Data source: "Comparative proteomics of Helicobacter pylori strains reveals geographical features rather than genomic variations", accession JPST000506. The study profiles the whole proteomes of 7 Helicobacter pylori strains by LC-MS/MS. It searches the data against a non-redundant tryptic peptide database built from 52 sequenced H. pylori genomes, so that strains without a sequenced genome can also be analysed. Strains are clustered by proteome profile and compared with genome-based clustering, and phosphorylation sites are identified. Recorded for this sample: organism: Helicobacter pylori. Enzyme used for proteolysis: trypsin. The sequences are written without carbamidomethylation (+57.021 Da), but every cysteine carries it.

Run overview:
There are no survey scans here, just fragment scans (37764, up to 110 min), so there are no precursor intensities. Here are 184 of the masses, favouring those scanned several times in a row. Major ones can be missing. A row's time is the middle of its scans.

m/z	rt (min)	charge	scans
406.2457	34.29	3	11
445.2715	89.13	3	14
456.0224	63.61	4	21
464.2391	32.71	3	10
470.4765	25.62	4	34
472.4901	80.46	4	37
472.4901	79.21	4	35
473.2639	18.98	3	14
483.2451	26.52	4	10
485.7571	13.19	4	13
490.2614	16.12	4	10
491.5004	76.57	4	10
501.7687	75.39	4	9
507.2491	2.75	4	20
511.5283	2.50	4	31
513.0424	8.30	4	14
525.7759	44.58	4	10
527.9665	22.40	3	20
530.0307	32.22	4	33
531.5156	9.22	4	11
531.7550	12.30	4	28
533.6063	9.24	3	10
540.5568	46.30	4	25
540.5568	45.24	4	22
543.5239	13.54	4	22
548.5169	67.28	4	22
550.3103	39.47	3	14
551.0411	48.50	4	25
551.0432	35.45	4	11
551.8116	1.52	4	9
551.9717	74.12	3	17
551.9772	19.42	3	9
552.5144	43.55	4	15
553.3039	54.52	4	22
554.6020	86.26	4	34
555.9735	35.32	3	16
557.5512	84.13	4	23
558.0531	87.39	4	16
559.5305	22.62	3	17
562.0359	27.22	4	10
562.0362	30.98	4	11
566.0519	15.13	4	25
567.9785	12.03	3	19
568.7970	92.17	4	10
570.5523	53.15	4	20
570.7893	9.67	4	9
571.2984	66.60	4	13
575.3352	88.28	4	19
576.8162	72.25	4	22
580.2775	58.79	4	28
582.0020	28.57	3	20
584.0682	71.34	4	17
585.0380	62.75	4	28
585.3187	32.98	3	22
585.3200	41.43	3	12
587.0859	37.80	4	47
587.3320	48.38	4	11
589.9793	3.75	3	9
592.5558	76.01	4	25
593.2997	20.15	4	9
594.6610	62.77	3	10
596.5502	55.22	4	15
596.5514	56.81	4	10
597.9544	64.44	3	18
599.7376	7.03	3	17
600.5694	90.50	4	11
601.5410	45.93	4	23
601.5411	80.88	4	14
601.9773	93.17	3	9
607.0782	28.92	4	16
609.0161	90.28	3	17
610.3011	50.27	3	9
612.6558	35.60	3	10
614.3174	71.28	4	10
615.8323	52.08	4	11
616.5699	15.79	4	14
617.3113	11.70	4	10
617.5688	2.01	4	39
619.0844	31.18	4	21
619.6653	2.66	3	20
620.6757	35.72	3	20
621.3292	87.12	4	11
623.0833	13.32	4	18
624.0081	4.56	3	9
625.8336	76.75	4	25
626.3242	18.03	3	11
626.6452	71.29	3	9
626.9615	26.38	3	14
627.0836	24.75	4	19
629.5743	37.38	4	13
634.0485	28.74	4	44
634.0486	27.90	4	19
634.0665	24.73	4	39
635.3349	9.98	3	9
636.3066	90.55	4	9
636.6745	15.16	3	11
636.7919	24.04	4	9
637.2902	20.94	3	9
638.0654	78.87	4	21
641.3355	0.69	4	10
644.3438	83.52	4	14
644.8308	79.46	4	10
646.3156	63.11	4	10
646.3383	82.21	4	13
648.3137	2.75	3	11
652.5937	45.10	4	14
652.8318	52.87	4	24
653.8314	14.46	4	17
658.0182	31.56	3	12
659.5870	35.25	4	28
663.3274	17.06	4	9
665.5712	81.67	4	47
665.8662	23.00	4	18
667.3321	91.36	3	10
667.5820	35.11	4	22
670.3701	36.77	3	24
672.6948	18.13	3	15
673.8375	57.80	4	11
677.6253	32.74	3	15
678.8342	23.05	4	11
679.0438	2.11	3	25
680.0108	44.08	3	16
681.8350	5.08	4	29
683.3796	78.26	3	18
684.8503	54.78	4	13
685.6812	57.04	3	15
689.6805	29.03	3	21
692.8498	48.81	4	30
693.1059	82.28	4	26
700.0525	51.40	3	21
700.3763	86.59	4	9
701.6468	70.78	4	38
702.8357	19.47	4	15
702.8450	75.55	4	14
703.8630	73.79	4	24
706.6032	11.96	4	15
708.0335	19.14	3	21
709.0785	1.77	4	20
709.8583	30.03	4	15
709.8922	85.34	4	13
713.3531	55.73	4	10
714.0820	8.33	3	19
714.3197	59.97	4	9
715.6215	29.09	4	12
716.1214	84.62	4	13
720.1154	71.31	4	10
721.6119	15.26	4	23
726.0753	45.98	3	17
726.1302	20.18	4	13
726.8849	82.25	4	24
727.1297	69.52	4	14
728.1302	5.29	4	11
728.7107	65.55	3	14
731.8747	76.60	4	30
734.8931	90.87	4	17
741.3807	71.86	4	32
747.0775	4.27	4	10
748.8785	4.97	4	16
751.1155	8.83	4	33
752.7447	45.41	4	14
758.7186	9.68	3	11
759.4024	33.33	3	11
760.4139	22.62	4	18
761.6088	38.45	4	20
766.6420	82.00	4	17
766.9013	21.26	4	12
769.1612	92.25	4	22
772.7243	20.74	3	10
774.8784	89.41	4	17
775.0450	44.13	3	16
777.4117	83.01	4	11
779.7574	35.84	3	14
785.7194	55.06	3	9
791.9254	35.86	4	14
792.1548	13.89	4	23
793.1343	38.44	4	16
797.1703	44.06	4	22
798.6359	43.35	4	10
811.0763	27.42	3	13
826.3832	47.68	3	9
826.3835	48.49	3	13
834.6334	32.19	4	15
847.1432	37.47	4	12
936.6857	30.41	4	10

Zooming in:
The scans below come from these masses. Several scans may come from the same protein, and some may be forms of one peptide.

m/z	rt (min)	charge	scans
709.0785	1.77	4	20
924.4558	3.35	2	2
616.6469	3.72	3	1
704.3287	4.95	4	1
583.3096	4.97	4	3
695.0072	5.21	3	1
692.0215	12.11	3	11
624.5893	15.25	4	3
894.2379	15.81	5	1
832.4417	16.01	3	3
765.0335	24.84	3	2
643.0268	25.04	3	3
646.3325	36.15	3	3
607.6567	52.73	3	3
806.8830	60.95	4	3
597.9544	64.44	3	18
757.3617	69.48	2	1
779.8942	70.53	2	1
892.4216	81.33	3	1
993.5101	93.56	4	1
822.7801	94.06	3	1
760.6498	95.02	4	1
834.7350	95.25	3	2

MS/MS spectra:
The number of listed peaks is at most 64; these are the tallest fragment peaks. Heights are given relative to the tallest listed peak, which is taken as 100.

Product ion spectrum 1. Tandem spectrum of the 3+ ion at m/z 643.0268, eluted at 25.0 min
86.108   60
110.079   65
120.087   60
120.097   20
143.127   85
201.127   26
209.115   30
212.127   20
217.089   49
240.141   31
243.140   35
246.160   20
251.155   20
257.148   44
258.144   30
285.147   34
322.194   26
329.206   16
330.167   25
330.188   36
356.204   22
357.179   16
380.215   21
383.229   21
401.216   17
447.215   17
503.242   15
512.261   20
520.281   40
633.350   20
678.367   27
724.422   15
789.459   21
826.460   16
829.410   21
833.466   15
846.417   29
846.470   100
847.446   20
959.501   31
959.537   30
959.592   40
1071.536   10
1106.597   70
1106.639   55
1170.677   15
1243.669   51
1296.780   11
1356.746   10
Hits:
  GLSELALHFLGGVLHHAR | 99%
Assigned peaks:
846.470,y8
1106.639,y10
1243.669,y11
520.281,y4
258.144,b3
959.537,y9
330.167,int LSE
789.459,y7
246.160,y2
633.350,y5
826.460,y15-H2O^2+
503.242,y4-NH3
1356.746,y12

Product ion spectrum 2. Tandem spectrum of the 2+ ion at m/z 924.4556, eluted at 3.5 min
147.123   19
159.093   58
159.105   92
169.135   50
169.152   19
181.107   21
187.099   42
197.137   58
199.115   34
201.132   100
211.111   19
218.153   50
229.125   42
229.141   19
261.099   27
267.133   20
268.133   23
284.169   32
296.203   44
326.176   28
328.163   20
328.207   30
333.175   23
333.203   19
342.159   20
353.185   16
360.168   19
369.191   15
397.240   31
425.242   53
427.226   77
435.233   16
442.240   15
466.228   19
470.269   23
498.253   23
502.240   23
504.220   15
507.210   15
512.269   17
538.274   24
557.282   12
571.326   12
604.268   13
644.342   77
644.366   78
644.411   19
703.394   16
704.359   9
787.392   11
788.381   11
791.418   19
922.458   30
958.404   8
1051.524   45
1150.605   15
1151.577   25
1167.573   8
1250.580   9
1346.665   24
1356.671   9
Hits:
  EVWSPVVEMFPTIDAK | 90%
Assigned peaks:
644.366,y6
159.093,imm. W
218.153,y2
1051.524,y9
922.458,y8
333.175,y3
211.111,b2-H2O
791.418,y7

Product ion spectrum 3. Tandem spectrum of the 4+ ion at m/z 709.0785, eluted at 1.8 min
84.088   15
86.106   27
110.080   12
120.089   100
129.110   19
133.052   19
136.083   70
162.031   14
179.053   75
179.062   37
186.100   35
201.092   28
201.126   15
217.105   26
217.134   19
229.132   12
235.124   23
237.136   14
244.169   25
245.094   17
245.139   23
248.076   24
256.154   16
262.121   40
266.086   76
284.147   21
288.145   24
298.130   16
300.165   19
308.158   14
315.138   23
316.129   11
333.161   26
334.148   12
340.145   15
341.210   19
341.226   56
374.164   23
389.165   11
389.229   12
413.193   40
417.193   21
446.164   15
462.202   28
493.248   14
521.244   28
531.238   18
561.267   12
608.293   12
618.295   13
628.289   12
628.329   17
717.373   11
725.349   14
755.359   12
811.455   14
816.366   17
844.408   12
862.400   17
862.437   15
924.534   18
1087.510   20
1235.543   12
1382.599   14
Hits:
  FNAEVFPWESKPHPFEFITTYSC | 60%
Assigned peaks:
262.121,b2
462.202,b4
333.161,b3
245.094,b2-NH3
561.267,b5
316.129,b3-NH3

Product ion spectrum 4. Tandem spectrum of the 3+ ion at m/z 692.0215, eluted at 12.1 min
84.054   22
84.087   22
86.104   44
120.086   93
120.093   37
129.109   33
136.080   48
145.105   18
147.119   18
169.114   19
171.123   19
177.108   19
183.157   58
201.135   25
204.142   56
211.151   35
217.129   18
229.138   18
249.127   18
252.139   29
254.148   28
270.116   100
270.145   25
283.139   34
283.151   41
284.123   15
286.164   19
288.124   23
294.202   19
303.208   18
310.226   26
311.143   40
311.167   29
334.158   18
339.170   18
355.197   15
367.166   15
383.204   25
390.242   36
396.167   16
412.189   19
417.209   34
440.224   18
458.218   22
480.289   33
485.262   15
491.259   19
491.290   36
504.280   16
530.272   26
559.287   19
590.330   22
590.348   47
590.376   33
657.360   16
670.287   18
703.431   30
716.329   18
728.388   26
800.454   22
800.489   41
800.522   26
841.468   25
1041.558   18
Hits:
  FYFTPGDLGFEPIVTSVGK | 90%
Assigned peaks:
136.080,imm. Y
590.348,y6
800.489,y8
311.143,b2
390.242,y4
491.290,y5
283.139,a2
703.431,y7
458.218,b3
303.208,y3

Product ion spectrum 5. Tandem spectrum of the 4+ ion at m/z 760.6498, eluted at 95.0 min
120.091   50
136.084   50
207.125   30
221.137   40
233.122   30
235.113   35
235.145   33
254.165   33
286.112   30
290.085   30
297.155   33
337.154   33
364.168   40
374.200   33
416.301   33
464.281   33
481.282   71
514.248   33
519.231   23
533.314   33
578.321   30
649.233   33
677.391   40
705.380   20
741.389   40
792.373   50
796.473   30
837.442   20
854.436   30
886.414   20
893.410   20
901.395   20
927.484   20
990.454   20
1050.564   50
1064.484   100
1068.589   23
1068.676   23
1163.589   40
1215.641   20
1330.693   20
Hits:
  YPIPVGNLLTFLASINYVGNTSCEVGIK | 60%
Assigned peaks:
1064.484,y10
792.373,y7
374.200,b3
233.122,a2
1068.589,b10
837.442,b8-NH3

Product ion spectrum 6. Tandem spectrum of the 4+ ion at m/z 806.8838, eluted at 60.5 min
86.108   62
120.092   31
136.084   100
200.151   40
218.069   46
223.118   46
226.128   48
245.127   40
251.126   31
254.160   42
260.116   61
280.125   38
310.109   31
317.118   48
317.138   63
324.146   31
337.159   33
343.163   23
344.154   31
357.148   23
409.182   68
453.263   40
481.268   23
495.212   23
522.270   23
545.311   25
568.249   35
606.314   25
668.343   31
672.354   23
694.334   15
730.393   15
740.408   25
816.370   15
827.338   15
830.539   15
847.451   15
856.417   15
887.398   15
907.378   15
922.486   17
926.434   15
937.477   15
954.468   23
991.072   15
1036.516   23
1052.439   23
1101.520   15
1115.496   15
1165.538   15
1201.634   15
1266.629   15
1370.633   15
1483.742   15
Hits: unidentified

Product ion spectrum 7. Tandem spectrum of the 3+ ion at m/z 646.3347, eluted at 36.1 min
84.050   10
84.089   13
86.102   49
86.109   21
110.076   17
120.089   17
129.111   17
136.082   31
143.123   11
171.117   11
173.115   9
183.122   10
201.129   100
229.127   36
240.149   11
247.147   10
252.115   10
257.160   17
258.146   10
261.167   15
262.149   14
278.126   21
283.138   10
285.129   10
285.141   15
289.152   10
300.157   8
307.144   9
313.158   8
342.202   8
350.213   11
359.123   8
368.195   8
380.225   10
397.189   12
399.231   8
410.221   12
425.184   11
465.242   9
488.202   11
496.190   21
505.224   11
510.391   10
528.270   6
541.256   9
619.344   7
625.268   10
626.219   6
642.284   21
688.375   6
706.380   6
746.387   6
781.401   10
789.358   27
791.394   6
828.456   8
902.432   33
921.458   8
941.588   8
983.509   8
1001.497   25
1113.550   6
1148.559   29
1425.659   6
Hits:
  DLLGIGGYFVLFHNEDK | 99%
Assigned peaks:
902.432,y7
1148.559,y9
789.358,y6
1001.497,y8
642.284,y5
425.184,int GGYF
505.224,y4
488.202,y4-NH3
625.268,y5-NH3
399.231,b4
983.509,y8-H2O
342.202,b3
1425.659,y12

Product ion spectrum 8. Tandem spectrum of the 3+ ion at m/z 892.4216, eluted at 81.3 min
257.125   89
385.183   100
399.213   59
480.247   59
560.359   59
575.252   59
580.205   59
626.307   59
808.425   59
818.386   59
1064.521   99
Hits:
  QQAEQQAQQQQQQQAHQQQQQK | 60%
Assigned peaks:
385.183,int QQQ
257.125,b2
626.307,y10^2+
818.386,y13^2+

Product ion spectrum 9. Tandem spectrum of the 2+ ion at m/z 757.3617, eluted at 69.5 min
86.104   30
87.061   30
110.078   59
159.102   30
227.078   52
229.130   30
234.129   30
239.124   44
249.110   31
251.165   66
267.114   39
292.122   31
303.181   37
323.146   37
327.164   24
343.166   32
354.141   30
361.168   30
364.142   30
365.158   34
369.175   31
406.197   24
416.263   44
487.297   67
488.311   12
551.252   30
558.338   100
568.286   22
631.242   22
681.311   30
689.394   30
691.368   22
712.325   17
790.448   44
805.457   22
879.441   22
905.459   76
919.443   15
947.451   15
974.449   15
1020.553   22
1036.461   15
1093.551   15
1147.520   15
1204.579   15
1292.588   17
Hits: unknown

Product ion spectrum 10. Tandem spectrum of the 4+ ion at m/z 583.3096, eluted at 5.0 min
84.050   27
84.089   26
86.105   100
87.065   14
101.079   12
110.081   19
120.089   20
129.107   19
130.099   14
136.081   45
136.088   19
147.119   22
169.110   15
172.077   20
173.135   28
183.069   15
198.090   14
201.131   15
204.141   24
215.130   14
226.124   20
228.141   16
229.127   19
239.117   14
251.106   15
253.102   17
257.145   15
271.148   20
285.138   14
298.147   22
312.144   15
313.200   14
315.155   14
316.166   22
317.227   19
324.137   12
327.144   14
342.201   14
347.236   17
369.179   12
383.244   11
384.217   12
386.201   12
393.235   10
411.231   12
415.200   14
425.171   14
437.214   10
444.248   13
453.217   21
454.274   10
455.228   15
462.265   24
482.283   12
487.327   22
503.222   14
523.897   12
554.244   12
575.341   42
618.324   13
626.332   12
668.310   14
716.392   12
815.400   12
Hits:
  VSLHFTHSINDIDYLLDSLK | 60%
Assigned peaks:
575.341,y5
462.265,y4
455.228,b8^2+
444.248,y4-H2O

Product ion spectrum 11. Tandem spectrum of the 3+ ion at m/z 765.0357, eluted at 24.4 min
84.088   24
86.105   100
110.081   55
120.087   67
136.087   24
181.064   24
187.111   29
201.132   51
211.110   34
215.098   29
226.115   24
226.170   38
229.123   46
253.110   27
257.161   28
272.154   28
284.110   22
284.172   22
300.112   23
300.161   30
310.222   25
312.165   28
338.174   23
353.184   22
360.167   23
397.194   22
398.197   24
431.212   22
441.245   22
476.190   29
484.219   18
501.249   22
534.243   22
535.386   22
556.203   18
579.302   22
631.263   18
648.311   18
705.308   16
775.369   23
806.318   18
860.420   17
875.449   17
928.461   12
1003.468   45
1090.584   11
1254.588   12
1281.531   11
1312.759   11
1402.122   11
Hits: no reliable match

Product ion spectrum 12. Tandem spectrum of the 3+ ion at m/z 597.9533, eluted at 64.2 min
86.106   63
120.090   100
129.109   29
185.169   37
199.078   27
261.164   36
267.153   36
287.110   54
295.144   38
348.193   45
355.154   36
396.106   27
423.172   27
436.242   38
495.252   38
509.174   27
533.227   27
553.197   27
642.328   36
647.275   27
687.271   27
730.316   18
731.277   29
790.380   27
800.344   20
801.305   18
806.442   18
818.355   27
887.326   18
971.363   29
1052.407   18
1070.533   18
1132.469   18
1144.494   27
Hits: no confident match

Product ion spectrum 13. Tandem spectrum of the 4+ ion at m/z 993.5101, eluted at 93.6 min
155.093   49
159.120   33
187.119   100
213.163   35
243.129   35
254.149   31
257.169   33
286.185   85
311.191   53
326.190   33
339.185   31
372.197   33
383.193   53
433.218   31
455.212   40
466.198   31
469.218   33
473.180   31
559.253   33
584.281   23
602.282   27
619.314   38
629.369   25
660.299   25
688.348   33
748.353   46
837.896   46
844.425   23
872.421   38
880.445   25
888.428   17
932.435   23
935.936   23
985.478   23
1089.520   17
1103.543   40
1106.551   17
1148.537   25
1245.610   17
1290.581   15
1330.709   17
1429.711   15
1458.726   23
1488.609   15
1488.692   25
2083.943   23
Hits:
  SVVLPGVEGEFGVLYGHSNMITLLQAGVIEIETENQK | 60%
Assigned peaks:
748.353,y6
1103.543,y9
619.314,y5
372.197,y3-NH3
602.282,y5-NH3
844.425,y7-NH3
1458.726,y13
1330.709,y12

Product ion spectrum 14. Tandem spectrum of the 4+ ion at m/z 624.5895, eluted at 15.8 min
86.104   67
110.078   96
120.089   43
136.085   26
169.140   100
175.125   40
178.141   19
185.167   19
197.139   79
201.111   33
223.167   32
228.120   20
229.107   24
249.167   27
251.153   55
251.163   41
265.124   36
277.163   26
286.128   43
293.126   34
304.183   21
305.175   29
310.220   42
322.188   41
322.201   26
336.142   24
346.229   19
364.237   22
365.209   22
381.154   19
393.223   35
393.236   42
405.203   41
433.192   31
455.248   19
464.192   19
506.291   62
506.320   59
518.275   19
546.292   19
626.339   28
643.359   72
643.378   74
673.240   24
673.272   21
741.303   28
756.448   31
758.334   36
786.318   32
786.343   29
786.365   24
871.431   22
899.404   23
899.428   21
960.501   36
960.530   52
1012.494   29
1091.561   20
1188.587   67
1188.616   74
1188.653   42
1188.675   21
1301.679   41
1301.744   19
Hits:
  VPVIYEENHLLPMGFIHLAFR | 90%
Assigned peaks:
643.359,y5
960.530,y8
1188.653,y10
322.188,y2
393.223,y3
756.448,y6
626.339,y5-NH3
1091.561,y9
546.292,y9^2+
1301.744,y11

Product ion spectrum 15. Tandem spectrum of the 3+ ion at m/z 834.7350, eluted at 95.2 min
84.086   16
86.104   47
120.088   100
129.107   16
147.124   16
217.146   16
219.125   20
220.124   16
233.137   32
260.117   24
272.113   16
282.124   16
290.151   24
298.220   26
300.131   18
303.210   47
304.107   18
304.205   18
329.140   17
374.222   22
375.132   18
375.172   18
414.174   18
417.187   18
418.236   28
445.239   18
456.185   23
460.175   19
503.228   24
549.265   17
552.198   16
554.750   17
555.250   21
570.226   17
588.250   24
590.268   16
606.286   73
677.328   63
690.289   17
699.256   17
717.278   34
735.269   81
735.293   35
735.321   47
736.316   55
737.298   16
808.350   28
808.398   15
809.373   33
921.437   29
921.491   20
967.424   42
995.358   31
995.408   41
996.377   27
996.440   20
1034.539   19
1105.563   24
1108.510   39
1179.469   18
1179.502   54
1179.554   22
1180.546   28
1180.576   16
Hits:
  FPDSSSNPYLAFAAILMAGMDGVK | 90%
Assigned peaks:
606.286,y6
677.328,y7
995.408,b9
1108.510,b10
735.293,b7
717.278,b7-H2O
921.437,y9
418.236,y4
290.151,int AFA
1105.563,y11
1179.554,b11
1034.539,y10
375.132,int AGMD
549.265,y5

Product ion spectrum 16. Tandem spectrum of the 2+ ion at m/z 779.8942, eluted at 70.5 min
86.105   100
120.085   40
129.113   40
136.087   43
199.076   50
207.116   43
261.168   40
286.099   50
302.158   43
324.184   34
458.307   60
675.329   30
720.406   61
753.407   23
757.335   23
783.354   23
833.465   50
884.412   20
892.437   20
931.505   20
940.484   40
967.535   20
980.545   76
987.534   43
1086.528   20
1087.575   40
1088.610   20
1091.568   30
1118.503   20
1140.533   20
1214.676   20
Hits:
  DTSFQFLFDLGIR | 90%
Assigned peaks:
980.545,y8
720.406,y6
458.307,y4
286.099,b3-H2O
129.113,imm. R
1091.568,y9-NH3

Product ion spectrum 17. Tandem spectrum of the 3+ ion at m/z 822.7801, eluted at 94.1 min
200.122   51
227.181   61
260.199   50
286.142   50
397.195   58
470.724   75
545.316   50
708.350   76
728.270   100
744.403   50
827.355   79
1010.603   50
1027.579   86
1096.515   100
Hits:
  NTHGTGCVLSSLIVGLLAQGLDLK | 60%
Assigned peaks:
728.270,b7
827.355,b8
470.724,b9^2+
260.199,y2
286.142,int GLD
1010.603,y10-NH3

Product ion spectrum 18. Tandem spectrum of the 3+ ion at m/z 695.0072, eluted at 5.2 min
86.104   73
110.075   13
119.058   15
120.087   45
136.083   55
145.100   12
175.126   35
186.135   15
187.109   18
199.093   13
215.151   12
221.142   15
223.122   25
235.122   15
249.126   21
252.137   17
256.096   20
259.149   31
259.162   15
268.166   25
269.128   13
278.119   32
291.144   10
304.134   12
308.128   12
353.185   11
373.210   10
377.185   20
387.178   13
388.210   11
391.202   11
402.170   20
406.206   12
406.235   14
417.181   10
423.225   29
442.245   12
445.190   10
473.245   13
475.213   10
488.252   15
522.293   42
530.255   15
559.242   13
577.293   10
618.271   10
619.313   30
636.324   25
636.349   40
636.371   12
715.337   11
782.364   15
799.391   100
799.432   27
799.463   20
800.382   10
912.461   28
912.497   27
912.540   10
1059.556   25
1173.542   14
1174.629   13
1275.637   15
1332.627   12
Hits:
  ATLSSYGAGTDFLYNVFTR | 90%
Assigned peaks:
636.349,y5
619.313,y5-NH3
912.497,y7
268.166,b3-H2O
1059.556,y8
1275.637,y10
406.206,y3-NH3
391.202,y6-H2O^2+
373.210,b4

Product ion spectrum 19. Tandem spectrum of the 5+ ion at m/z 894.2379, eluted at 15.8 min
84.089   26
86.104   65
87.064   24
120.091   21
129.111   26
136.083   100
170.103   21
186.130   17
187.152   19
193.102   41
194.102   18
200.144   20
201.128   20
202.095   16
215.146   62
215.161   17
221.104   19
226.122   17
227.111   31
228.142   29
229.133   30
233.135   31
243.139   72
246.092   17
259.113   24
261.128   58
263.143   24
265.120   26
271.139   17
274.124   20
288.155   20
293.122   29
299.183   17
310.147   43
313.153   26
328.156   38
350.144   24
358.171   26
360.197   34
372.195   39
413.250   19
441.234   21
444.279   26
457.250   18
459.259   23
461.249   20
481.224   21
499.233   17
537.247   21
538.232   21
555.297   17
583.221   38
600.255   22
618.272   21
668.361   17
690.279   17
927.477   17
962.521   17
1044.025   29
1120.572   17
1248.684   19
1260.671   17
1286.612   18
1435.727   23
Hits:
  NMSGNLPETINIYGYEVSGNVQYKNFVGTFSVARSWPTAR | 60%
Assigned peaks:
229.133,y2-NH3
1044.025,y18^2+
1435.727,y13
600.255,b6-NH3
962.521,y17^2+
1260.671,y11-NH3
246.092,b2
927.477,y8-NH3

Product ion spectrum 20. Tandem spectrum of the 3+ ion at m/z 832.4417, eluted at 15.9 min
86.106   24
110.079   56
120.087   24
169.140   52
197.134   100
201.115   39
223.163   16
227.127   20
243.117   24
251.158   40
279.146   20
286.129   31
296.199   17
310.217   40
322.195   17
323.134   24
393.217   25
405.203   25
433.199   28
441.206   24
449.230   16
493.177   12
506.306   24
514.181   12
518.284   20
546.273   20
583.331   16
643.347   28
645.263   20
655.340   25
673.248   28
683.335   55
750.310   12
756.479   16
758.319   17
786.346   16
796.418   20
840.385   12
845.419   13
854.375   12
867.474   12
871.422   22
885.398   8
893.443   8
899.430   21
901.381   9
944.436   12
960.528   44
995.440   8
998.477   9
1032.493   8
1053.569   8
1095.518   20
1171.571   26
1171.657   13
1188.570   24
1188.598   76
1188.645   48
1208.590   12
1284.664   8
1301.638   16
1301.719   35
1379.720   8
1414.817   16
Same neutral mass as scan 14, at another charge and at about the same time. Recurring here: that scan's y3, y8, y10 and y11.
Hits:
  VPVIYEENHLLPMGFIHLAFR | 90%
Assigned peaks:
1188.645,y10
960.528,y8
1301.719,y11
393.217,y3
506.306,y4
296.199,b3
1414.817,y12

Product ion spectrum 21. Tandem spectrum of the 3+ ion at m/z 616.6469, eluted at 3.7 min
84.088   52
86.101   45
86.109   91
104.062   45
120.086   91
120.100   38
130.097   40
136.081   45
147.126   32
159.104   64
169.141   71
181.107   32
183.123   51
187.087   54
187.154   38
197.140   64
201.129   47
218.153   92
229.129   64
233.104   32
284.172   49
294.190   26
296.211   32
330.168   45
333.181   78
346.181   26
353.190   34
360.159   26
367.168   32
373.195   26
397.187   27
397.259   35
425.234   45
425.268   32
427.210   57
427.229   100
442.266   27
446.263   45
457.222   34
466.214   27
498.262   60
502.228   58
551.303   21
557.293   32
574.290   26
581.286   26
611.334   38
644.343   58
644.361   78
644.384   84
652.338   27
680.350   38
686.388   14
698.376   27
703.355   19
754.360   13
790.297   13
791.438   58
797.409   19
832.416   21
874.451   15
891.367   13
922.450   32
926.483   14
Same neutral mass as scan 2, in a different charge state and at about the same time. Shared peaks include that scan's y2, y3 and y6.
Hits:
  EVWSPVVEMFPTIDAK | 90%
Assigned peaks:
218.153,y2
333.181,y3
644.361,y6
791.438,y7
502.228,b4
446.263,y4
680.350,b6-H2O
397.187,b3-H2O
797.409,b7

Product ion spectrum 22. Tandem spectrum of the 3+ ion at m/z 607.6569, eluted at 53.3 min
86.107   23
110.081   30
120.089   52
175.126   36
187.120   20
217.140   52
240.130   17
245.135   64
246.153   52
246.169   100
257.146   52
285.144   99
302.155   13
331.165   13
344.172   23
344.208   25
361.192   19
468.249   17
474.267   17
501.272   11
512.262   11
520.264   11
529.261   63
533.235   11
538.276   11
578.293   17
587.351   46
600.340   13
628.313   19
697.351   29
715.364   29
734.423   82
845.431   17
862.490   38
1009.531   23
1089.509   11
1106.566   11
Hits:
  HFPFVSPFQFILDAR | 99%
Assigned peaks:
734.423,y6
529.261,b4
246.153,y2
587.351,y5
862.490,y7
697.351,b6-H2O
715.364,b6
1009.531,y8
628.313,b5
474.267,y4

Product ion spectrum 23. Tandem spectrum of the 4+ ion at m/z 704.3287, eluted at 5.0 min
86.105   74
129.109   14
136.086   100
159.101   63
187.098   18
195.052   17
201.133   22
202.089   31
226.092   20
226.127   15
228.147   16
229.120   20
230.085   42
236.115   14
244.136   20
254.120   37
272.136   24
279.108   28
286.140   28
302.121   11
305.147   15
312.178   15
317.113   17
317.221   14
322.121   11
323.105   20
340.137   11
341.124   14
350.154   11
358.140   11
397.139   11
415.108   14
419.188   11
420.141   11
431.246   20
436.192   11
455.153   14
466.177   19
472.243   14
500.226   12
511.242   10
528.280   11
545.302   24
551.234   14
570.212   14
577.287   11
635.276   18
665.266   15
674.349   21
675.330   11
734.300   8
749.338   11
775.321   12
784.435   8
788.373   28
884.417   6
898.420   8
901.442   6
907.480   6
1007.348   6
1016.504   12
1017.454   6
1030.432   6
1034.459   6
Hits:
  DNSPSSISNYWLDGVYDINENNGIK | 60%
Assigned peaks:
545.302,y5
674.349,y6
317.113,b3
317.221,y3
570.212,b6-H2O
1016.504,y9
397.139,b4-NH3
528.280,y5-NH3

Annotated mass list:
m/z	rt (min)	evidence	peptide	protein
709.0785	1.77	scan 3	FNAEVFPWESKPHPFEFITTYSC (uncertain)	glnA, if the peptide is right
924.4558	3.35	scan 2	EVWSPVVEMFPTIDAK	Flagellar motor switch protein FliM (A0A1A9HC06)
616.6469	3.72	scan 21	EVWSPVVEMFPTIDAK	Flagellar motor switch protein FliM (A0A1A9HC06)
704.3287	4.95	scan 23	DNSPSSISNYWLDGVYDINENNGIK (uncertain)	Ligand-gated channel (A0A7Z6X6C0), if the peptide is right
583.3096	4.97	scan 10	VSLHFTHSINDIDYLLDSLK (uncertain)	Aminotransferase (A0A238GX37), if the peptide is right
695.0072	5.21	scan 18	ATLSSYGAGTDFLYNVFTR	Outer membrane protein HopI (A0A238GWC4)
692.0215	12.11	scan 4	FYFTPGDLGFEPIVTSVGK	Carbon-nitrogen hydrolase (A0A7G1HN49)
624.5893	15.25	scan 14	VPVIYEENHLLPMGFIHLAFR	Insulinase family protein (A0AB74KMJ3)
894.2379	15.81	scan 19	NMSGNLPETINIYGYEVSGNVQYKNFVGTFSVARSWPTAR (uncertain)	TonB-dependent receptor (A0AB36KEU0), if the peptide is right
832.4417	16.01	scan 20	VPVIYEENHLLPMGFIHLAFR	Insulinase family protein (A0AB74KMJ3)
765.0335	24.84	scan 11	unlabelled	-
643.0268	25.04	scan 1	GLSELALHFLGGVLHHAR	a variant or close relative of glnA
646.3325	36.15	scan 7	DLLGIGGYFVLFHNEDK	Uncharacterized protein (A0A438ZJB2)
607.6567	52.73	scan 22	HFPFVSPFQFILDAR	a variant or close relative of Ligand-gated channel (A0A7Z6X6C0)
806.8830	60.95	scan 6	unlabelled	-
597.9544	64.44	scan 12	unlabelled	-
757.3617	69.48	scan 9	unlabelled	-
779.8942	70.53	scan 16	DTSFQFLFDLGIR	Outer membrane protein HopI (A0A238GWC4)
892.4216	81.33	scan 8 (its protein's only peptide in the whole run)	QQAEQQAQQQQQQQAHQQQQQK (uncertain)	hpnL, if the peptide is right (rests on one peptide)
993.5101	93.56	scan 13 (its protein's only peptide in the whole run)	SVVLPGVEGEFGVLYGHSNMITLLQAGVIEIETENQK (uncertain)	atpC, if the peptide is right (rests on one peptide)
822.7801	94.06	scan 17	NTHGTGCVLSSLIVGLLAQGLDLK (uncertain)	hydroxymethylpyrimidine kinase (A0A4Y4XHJ7), if the peptide is right
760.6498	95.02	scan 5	YPIPVGNLLTFLASINYVGNTSCEVGIK (uncertain)	vdlD, if the peptide is right
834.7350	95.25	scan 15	FPDSSSNPYLAFAAILMAGMDGVK	glnA

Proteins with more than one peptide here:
- Scans 1 and 15: 2 peptides of Glutamine synthetase (glnA, P94845) or of its close relatives. Scan 3 may belong here too.
- Scans 16 and 18: 2 peptides of Outer membrane protein HopI (BCM300_01094, A0A238GWC4). These scans cover residues 577-595 and 634-646 of its 701 residues.